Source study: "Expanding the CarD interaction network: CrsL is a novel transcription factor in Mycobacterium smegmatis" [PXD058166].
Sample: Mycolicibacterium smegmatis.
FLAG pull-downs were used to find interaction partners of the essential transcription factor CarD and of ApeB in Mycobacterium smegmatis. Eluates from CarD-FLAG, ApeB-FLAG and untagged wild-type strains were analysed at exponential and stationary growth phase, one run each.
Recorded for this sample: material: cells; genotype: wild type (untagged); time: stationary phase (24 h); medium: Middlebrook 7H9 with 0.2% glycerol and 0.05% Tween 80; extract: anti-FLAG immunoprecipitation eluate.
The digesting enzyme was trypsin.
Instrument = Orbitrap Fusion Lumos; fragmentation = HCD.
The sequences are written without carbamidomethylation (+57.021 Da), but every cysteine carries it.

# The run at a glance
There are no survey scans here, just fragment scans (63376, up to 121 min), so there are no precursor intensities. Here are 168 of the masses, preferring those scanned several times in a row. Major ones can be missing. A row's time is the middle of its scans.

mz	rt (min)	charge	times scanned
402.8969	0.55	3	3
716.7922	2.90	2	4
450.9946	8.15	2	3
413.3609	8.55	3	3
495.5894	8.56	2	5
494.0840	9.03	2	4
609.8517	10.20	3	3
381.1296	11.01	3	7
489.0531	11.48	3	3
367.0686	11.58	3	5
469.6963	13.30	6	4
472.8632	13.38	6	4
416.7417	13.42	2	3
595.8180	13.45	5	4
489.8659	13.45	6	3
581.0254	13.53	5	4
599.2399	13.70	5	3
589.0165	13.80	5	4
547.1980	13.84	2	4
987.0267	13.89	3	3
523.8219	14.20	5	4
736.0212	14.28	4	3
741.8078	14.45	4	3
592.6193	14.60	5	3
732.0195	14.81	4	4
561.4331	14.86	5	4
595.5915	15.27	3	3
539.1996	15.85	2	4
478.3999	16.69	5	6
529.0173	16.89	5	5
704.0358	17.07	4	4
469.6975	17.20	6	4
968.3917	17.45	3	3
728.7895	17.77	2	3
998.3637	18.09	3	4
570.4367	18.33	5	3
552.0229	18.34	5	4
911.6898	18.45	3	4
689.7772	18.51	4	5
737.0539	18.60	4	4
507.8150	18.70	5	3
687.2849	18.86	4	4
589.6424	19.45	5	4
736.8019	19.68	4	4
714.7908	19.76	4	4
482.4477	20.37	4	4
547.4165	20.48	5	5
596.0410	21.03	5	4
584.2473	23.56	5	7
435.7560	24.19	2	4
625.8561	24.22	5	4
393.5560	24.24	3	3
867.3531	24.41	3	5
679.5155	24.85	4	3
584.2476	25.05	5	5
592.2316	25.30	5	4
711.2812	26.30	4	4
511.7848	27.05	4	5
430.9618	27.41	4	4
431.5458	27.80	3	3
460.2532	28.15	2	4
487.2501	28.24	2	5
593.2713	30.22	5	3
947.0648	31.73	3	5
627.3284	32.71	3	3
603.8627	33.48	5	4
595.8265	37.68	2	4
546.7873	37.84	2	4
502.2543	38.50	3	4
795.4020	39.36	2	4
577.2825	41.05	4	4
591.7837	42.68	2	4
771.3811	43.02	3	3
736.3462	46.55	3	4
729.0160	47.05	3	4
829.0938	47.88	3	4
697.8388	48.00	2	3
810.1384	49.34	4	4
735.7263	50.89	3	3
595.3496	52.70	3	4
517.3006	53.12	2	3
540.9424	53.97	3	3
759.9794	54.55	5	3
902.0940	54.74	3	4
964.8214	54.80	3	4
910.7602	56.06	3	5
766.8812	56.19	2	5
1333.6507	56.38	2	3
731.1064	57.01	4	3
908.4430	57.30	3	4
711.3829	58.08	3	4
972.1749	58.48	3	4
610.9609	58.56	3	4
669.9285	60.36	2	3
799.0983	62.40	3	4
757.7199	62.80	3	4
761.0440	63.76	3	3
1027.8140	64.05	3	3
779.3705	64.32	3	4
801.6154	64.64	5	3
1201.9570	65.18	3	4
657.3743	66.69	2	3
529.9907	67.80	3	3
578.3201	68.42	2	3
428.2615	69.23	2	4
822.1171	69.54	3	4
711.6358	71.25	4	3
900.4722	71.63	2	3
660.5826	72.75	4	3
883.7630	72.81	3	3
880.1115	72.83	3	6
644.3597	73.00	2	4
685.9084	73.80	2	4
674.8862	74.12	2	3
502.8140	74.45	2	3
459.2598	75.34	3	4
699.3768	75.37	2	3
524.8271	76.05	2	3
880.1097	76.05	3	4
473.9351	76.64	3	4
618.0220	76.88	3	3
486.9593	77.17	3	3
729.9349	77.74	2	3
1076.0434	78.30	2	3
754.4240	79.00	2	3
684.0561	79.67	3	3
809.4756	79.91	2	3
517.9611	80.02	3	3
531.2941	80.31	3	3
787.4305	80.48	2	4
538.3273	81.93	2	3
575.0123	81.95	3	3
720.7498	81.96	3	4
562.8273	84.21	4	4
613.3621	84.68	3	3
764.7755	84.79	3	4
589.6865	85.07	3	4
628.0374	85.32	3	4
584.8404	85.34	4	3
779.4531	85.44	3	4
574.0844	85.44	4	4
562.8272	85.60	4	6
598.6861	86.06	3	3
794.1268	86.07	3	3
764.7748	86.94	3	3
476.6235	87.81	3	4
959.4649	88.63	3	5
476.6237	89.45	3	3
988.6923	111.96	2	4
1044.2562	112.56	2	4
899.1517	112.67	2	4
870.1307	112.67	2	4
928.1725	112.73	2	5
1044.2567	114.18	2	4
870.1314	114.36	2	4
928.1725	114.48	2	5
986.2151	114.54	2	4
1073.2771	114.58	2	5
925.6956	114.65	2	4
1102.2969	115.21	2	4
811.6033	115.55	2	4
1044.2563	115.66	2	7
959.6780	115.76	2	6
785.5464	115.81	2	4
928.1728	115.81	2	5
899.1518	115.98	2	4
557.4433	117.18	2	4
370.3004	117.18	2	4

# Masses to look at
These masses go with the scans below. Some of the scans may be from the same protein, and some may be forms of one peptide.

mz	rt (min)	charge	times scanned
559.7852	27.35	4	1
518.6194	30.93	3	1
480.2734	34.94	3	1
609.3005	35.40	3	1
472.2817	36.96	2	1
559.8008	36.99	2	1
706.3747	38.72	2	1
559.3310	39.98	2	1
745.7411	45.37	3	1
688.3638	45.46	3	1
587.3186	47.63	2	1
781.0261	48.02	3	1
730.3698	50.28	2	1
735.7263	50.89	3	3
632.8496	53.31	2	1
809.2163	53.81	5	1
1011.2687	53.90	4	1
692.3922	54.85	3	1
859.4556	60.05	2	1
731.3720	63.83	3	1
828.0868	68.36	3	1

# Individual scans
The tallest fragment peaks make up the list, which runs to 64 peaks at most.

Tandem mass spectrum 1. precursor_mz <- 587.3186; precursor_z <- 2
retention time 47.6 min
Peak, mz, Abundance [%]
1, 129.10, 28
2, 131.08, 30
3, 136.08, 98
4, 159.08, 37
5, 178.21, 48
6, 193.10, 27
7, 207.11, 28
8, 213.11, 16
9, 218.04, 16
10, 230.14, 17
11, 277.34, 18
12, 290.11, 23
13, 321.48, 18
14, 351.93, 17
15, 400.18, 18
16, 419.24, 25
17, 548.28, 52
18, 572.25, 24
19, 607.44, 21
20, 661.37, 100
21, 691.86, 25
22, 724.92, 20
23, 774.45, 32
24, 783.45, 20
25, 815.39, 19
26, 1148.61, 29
Putative peptide: VGDQIIEMIR
Match probability: 0.90
Annotation:
ion	m/z
y3 +MIR	419.24
y4 +E	548.28
y5 +I	661.37
y6 +I	774.45
b4	400.18
a2	129.10

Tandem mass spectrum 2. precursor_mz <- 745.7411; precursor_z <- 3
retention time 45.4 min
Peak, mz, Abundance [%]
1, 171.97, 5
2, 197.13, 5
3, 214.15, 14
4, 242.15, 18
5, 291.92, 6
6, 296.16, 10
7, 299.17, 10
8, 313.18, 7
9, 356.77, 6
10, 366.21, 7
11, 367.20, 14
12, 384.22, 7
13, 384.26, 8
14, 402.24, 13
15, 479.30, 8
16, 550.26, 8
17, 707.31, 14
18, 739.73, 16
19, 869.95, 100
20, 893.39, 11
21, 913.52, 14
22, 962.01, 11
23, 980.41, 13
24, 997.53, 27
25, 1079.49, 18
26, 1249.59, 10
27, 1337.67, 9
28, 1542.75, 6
Putative peptide: QLAAIPATREPQTIDLDGLGR
Match probability: 0.90
Annotation:
ion	m/z
y4	402.24
y16(2+)	869.95
y18(2+) +AI	962.01
y19(2+) +A	997.53
b2 +QL	242.15
b3 +A	313.18
b4 +A	384.22
b3-17	296.16
b4-18	366.21
b4-17	367.20
b5-18	479.30
a2	214.15
prec-18(3+)	739.73
Apparently also in the isolation window: LQGIVSWGSGCAQK (2+), giving b3 299.17, y7 707.31, y8 893.39, y9 980.41, y10 1079.49, y12 1249.59

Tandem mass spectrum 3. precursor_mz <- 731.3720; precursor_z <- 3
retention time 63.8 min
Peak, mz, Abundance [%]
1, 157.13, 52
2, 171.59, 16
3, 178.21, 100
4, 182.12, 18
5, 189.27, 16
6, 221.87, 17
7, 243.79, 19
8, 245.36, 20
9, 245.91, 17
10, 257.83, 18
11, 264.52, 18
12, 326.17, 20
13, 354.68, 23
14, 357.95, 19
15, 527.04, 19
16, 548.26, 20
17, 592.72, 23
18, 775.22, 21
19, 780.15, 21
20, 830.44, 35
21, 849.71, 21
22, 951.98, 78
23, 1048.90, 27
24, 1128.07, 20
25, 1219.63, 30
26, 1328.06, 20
Putative peptide: none found

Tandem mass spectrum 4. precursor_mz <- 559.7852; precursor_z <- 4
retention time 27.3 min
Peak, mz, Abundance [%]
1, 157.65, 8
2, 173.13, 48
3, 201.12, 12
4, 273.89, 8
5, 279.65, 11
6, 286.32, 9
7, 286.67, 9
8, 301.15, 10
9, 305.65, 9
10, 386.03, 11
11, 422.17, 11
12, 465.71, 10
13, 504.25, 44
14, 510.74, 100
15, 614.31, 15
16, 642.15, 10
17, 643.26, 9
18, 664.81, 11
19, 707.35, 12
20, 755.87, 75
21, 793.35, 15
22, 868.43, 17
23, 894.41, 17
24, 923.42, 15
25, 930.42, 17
Putative peptide: SLGKDPQPGEALLHCSVGQSR
Match probability: 0.90
Annotation:
ion	m/z
y7	793.35
y8 +H	930.42
y8(2+)	465.71
y11(2+) +ALL	614.31
y13(2+) +GE	707.35
y14(2+) +P	755.87
y14(3+)	504.25
y16(2+) +PQ	868.43
b2 +SL	201.12
a2	173.13
GKD internal	301.15

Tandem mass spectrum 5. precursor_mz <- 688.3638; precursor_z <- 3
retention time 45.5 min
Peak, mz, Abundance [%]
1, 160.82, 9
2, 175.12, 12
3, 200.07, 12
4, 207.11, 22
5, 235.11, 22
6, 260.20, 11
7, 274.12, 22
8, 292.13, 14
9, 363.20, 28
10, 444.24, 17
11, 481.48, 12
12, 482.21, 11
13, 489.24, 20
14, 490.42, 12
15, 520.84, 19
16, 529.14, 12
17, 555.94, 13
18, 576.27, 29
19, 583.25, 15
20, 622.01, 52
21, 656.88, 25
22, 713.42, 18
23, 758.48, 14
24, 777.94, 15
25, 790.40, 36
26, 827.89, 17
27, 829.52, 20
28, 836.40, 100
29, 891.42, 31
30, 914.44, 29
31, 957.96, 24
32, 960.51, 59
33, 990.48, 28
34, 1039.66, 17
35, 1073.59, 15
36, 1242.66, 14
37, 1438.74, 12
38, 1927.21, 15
Putative peptide: AAEKYDVNVIGLTLSGEQR
Match probability: 0.90
Annotation:
ion	m/z
y1 +R	175.12
y4 +GEQ	489.24
y5 +S	576.27
y7 +TL	790.40
y9 +GL	960.51
y10 +I	1073.59
b8	891.42
b9 +V	990.48

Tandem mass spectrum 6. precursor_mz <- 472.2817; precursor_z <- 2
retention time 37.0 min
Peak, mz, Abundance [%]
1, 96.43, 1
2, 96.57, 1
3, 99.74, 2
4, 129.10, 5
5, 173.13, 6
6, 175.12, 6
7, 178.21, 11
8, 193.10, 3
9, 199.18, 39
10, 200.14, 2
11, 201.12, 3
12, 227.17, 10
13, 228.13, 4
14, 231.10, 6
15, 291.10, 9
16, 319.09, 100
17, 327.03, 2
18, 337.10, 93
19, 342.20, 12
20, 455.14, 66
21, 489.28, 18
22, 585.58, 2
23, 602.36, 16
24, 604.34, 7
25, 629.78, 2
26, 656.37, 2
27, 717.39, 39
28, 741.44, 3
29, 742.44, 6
Putative peptide: LIDLGAVSR
Match probability: 0.98
Annotation:
ion	m/z
y1 +R	175.12
y5	489.28
y6 +L	602.36
y7 +D	717.39
b2 +LI	227.17
b3 +D	342.20
a2	199.18
GAV internal	228.13

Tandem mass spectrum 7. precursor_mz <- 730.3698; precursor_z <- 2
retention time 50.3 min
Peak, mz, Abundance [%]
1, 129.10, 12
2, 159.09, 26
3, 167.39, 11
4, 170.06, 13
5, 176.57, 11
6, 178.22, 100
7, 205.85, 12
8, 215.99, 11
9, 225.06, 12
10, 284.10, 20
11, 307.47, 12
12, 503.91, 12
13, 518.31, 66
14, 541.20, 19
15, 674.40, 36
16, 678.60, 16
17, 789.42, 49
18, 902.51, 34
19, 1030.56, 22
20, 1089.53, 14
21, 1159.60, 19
Putative peptide: WNEQIDGVPVFR
Match probability: 0.99
Annotation:
ion	m/z
y4	518.31
y6 +GV	674.40
y7 +D	789.42
y8 +I	902.51
y9 +Q	1030.56
y10 +E	1159.60
b2-17	284.10
b4-17	541.20
immonium W	159.09

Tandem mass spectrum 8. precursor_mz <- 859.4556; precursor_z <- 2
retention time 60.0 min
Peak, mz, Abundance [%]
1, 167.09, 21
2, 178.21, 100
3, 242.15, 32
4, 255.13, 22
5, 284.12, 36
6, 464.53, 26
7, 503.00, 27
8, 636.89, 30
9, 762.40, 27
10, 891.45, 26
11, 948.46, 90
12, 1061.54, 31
Putative peptide: DAPFLLIGEGTSEIQK
Match probability: 0.90
Annotation:
ion	m/z
y7	762.40
y9 +GE	948.46
y10 +I	1061.54
b3 +DAP	284.12
IQ internal	242.15

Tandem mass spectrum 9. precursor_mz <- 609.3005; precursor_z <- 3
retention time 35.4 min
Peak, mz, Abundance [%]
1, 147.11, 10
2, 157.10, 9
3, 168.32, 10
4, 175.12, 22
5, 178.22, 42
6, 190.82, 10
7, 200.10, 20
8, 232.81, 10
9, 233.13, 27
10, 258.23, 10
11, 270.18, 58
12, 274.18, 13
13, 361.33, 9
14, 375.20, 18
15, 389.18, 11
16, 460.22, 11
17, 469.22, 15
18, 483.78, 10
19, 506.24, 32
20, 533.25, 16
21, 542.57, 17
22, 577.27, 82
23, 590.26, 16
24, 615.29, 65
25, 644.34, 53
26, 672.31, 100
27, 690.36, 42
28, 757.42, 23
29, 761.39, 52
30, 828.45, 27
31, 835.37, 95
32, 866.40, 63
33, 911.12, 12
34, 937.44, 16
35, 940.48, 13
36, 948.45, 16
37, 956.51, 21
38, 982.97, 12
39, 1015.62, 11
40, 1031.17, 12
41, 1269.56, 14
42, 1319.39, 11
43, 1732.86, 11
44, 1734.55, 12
Putative peptide: GLVHSGDAEAQAIAMAER
Match probability: 0.99
Annotation:
ion	m/z
y1 +R	175.12
y3 +AE	375.20
y4 +M	506.24
y5 +A	577.27
y6 +I	690.36
y7 +A	761.39
b3 +GLV	270.18
b9	866.40
b10 +A	937.44
b10(2+)	469.22
b11(2+) +Q	533.25
b10-18(2+)	460.22
Apparently also in the isolation window: GVLLYGPPGCGK (2+), giving y1 147.11, b2 157.10, y6 615.29, y7 672.31, y8 835.37, y9 948.45

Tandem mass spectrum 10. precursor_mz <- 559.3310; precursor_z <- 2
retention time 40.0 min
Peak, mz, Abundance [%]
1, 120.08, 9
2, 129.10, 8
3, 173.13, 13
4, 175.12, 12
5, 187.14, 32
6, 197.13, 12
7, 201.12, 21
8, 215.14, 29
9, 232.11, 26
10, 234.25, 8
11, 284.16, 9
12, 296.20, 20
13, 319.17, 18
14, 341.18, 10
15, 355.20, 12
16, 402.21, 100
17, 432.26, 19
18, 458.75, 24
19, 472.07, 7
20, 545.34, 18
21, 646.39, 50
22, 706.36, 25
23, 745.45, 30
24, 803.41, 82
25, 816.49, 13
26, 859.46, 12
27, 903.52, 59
Putative peptide: LTSAVTLLSGR
Match probability: 0.99
Annotation:
ion	m/z
y1 +R	175.12
y3 +SG	319.17
y4 +L	432.26
y5 +L	545.34
y6 +T	646.39
y7 +V	745.45
y8 +A	816.49
y9 +S	903.52
b2 +LT	215.14
b2-18	197.13
b3-18	284.16
b4-18	355.20
a2	187.14
VT-28 internal	173.13
VT internal	201.12

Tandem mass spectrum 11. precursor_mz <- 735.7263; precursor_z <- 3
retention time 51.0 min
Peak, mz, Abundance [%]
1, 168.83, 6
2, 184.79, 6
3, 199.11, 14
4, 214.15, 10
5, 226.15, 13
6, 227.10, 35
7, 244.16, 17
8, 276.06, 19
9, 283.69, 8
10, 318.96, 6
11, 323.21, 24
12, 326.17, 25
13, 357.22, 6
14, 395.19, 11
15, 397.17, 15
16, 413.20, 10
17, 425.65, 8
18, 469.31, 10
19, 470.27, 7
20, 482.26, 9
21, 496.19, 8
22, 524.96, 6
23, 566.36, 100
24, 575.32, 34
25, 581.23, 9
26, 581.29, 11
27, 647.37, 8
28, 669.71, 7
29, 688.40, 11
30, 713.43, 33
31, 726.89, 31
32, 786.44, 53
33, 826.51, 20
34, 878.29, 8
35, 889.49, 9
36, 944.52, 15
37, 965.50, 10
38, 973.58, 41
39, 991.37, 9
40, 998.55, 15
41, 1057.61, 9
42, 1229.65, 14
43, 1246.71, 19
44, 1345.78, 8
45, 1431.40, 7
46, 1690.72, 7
Putative peptide: CICTVPEVSSVFIFPPKPK
Match probability: 0.90
Annotation:
ion	m/z
y2 +PK	244.16
y4 +PK	469.31
y5 +P	566.36
y5(2+)	283.69
y6 +F	713.43
y6(2+)	357.22
y7 +I	826.51
y8 +F	973.58
y11 +SSV	1246.71
y12 +V	1345.78
y14(2+) +PE	786.44
y2-18	226.15
PE-28 internal	199.11
PE internal	227.10
PPK internal	323.21
VPE internal	326.17
PEVS internal	413.20
FPPK internal	470.27

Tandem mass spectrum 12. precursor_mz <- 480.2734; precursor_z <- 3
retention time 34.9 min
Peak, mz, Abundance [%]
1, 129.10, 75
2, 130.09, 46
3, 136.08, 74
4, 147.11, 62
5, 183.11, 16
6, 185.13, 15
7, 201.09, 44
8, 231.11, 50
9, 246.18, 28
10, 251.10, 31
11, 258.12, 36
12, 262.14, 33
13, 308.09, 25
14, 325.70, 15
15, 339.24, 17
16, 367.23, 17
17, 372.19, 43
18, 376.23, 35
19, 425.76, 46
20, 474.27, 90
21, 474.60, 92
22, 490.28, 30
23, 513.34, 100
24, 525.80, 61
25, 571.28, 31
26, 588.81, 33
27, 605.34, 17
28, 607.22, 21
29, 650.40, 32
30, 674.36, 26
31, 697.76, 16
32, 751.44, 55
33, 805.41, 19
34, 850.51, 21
Putative peptide: QFLAEVTHPGIVK
Match probability: 0.99
Annotation:
ion	m/z
y1 +K	147.11
y2 +V	246.18
y5 +PGI	513.34
y6 +H	650.40
y6(2+)	325.70
y7 +T	751.44
y7(2+)	376.23
y8 +V	850.51
y8(2+)	425.76
y9(2+) +E	490.28
y10(2+) +A	525.80
y1-18	129.10
y1-17	130.09
b2-18	258.12
b3-17	372.19
b5-18	571.28
prec-18(3+)	474.27
LA internal	185.13
AE internal	201.09
PGIV internal	367.23
prec-18(3+) 13C	474.60

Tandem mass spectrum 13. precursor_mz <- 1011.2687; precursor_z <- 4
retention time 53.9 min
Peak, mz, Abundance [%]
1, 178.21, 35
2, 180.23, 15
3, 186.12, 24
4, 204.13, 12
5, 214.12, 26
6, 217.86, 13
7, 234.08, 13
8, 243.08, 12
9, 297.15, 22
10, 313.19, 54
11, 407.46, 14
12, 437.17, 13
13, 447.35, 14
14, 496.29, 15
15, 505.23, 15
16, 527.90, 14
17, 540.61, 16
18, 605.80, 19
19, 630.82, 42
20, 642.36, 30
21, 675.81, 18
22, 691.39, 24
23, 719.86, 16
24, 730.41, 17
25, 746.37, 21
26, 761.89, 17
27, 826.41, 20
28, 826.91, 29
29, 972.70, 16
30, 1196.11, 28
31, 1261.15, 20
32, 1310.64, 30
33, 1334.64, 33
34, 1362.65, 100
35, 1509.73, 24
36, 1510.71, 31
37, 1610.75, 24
Putative peptide: NVHLRAPQQTDYVEPGTTVELLFVAANDSTEGSNKLK
Match probability: 0.60
Annotation:
ion	m/z
y13	1334.64
y23(2+)	1196.11
b2 +NV	214.12
b6	691.39
b11(2+)	630.82
b13(2+) +YV	761.89
b14(2+) +E	826.41
a2	186.12
APQ internal	297.15
b14(2+) 13C	826.91

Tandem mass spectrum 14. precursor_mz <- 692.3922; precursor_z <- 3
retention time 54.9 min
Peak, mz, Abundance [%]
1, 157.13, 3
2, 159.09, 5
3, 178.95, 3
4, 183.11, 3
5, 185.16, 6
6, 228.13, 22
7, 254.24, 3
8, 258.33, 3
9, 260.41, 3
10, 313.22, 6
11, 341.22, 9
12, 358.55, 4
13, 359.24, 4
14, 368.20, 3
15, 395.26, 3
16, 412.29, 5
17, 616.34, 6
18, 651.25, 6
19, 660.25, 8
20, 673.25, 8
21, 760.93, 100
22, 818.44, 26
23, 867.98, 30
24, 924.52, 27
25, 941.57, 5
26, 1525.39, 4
Putative peptide: AGVLVDPNRPDLLVQEALR
Match probability: 0.90
Annotation:
ion	m/z
y3 +ALR	359.24
y5 +QE	616.34
y8 +LLV	941.57
y13(2+)	760.93
y14(2+) +D	818.44
y15(2+) +V	867.98
y16(2+) +L	924.52
b3 +AGV	228.13
b4 +L	341.22
a4	313.22
PNR internal	368.20

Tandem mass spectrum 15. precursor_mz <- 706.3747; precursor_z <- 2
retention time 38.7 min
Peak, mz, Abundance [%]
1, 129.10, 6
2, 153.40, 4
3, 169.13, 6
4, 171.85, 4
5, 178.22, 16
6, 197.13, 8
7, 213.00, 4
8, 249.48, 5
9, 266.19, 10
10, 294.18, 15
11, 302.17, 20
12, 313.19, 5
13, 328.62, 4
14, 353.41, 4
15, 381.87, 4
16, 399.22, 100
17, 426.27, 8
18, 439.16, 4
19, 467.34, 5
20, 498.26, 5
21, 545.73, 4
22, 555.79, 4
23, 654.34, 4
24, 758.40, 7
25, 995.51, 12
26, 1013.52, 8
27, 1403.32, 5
Putative peptide: LGAALSTGSPSAPPVS
Match probability: 0.90
Annotation:
ion	m/z
y3 +PVS	302.17
y4 +P	399.22
y7 +PSA	654.34
b4	313.19
b5 +L	426.27
b9	758.40
b12 +PSA	1013.52
b12-18	995.51
PV-28 internal	169.13
PV internal	197.13
PPV internal	294.18

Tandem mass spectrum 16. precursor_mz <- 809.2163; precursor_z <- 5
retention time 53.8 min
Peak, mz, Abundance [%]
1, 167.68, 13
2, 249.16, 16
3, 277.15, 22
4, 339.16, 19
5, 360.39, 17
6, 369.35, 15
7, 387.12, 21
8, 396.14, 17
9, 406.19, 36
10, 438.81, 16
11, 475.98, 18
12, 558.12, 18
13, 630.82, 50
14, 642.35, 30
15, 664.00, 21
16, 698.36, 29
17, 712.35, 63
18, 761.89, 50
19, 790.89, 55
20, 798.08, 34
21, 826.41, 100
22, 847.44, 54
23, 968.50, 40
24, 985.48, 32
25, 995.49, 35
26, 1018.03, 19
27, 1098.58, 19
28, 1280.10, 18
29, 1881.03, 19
Putative peptide: NVHLRAPQQTDYVEPGTTVELLFVAANDSTEGSNKLK
Match probability: 0.60
Annotation:
ion	m/z
y15(2+)	790.89
y16(2+) +L	847.44
y18(2+) +EL	968.50
y19(2+) +V	1018.03
b11(2+)	630.82
b12(2+) +Y	712.35
b13(2+) +V	761.89
b14(2+) +E	826.41
b18-18(2+)	995.49

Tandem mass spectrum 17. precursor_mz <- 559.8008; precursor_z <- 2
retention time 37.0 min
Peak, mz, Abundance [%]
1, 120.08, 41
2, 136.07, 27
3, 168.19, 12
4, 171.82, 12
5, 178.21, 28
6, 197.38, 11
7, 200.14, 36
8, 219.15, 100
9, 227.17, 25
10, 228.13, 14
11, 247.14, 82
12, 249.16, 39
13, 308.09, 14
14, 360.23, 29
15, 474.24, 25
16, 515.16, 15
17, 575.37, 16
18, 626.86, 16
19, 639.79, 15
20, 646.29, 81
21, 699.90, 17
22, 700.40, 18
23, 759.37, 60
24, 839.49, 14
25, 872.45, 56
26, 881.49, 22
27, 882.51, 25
Putative peptide: FVLLGDGNQR
Match probability: 0.90
Annotation:
ion	m/z
y4	474.24
y6 +GD	646.29
y7 +L	759.37
y8 +L	872.45
b2 +FV	247.14
b3 +L	360.23
a2	219.15
LL internal	227.17
immonium F	120.08

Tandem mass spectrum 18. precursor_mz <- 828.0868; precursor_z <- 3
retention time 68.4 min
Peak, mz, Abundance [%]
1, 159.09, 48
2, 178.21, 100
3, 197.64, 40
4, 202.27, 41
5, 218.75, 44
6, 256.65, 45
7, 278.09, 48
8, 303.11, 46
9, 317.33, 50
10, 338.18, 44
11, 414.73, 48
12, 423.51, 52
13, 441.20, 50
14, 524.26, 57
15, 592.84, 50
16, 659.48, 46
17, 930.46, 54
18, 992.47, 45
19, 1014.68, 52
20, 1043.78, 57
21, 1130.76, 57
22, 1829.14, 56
Putative peptide: no reliable match

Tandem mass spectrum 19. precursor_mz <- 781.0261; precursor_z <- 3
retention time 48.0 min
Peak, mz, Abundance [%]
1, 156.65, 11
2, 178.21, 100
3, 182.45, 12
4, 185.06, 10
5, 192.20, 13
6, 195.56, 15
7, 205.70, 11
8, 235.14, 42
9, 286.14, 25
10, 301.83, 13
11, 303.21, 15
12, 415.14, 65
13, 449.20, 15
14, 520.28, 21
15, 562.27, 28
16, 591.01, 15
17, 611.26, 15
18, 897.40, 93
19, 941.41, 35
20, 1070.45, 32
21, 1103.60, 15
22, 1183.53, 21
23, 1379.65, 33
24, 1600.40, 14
Putative peptide: YVDGLPSDDPVLETYDSYHR
Match probability: 0.90
Annotation:
ion	m/z
y4	562.27
y7 +TYD	941.41
y8 +E	1070.45
y9 +L	1183.53
y11 +PV	1379.65
y15(2+)	897.40
a2	235.14
DGL internal	286.14
PSDD internal	415.14
PSDDPV internal	611.26

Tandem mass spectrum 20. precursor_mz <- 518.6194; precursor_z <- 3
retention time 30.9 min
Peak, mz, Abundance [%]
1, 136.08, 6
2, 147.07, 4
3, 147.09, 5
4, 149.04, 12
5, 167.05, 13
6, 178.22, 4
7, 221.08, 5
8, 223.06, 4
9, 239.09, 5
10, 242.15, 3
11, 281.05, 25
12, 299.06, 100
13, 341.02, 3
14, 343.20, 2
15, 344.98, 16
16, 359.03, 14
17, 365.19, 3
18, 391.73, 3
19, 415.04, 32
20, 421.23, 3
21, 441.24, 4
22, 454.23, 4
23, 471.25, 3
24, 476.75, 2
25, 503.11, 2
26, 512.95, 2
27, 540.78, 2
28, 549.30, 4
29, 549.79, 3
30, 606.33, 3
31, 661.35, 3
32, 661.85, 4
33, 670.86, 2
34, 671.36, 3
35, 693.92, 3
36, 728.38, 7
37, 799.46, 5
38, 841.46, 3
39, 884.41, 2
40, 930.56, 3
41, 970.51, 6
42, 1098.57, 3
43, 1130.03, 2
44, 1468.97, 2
Putative peptide: LTQLQEIGPHYVR
Match probability: 0.99
Annotation:
ion	m/z
y5	671.36
y6 +G	728.38
y7 +I	841.46
y7(2+)	421.23
y8 +E	970.51
y9 +Q	1098.57
y9(2+)	549.79
y10(2+) +L	606.33
b3 +LTQ	343.20
y8-18(2+)	476.75
y9-18(2+)	540.78
y11-18(2+)	661.35
y11-17(2+)	661.85
prec-17(3+)	512.95
immonium Y	136.08

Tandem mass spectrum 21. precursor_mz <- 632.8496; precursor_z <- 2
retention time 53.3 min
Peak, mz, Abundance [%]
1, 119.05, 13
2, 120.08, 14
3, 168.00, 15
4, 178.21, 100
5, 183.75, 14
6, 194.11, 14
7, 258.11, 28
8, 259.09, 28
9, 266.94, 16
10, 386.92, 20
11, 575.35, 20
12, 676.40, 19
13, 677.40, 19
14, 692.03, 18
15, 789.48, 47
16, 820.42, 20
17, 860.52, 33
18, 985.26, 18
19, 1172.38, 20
Putative peptide: ADAFALTSISLR
Match probability: 0.90
Annotation:
ion	m/z
y5	575.35
y6 +T	676.40
y7 +L	789.48
y8 +A	860.52
b3 +ADA	258.11
immonium F	120.08

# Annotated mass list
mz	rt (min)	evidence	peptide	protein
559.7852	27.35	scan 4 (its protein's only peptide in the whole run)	SLGKDPQPGEALLHCSVGQSR	Tetratricopeptide repeat family protein (A0R0C6) (rests on one peptide)
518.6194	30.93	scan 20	LTQLQEIGPHYVR	Cyclopropane-fatty-acyl-phospholipid synthase 1 (A0QS49)
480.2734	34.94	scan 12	QFLAEVTHPGIVK	pknG
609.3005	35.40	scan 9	GLVHSGDAEAQAIAMAER	pknG
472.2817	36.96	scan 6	LIDLGAVSR	pknG
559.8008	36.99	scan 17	FVLLGDGNQR	Colanic acid biosynthesis glycosyl transferase wcaI (I7G9F7)
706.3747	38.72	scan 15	LGAALSTGSPSAPPVS	Conserved membrane protein (I7G8U4)
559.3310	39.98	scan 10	LTSAVTLLSGR	pknG
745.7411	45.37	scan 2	QLAAIPATREPQTIDLDGLGR	histidine kinase (A0R252)
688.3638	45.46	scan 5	AAEKYDVNVIGLTLSGEQR	Cyclopropane-fatty-acyl-phospholipid synthase 1 (A0QS49)
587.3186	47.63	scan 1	VGDQIIEMIR	Oligopeptide/dipeptide ABC transporter, ATPase subunit (I7F683)
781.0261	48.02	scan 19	YVDGLPSDDPVLETYDSYHR	pknG
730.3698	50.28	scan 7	WNEQIDGVPVFR	Colanic acid biosynthesis glycosyl transferase wcaI (I7G9F7)
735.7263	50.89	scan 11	CICTVPEVSSVFIFPPKPK	-
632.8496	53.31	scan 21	ADAFALTSISLR	ehuB
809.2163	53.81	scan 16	NVHLRAPQQTDYVEPGTTVELLFVAANDSTEGSNKLK (uncertain)	LpqE protein (I7GFE1), if the peptide is right
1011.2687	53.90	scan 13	NVHLRAPQQTDYVEPGTTVELLFVAANDSTEGSNKLK (uncertain)	LpqE protein (I7GFE1), if the peptide is right
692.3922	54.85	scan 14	AGVLVDPNRPDLLVQEALR	Colanic acid biosynthesis glycosyl transferase wcaI (I7G9F7)
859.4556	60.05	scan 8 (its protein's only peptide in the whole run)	DAPFLLIGEGTSEIQK	Acyl-CoA dehydrogenase (I7G5Z0) (rests on one peptide)
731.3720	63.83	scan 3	unassigned	-
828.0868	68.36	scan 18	unassigned	-

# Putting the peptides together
- Scans 5 and 20: 2 peptides of Cyclopropane-fatty-acyl-phospholipid synthase 1 (MSMEG_1350, A0QS49). These scans cover residues 81-99 and 221-233 of its 286 residues.
- Scans 6, 9, 10, 12 and 19: 5 peptides of Serine/threonine-protein kinase PknG (pknG, A0QQK3). These scans cover residues 192-222, 301-309, 359-378 and 651-661 of its 760 residues.
- Scans 7, 14 and 17: 3 peptides of Colanic acid biosynthesis glycosyl transferase wcaI (MSMEI_5804, I7G9F7). These scans cover residues 58-69, 257-266 and 346-364 of its 429 residues.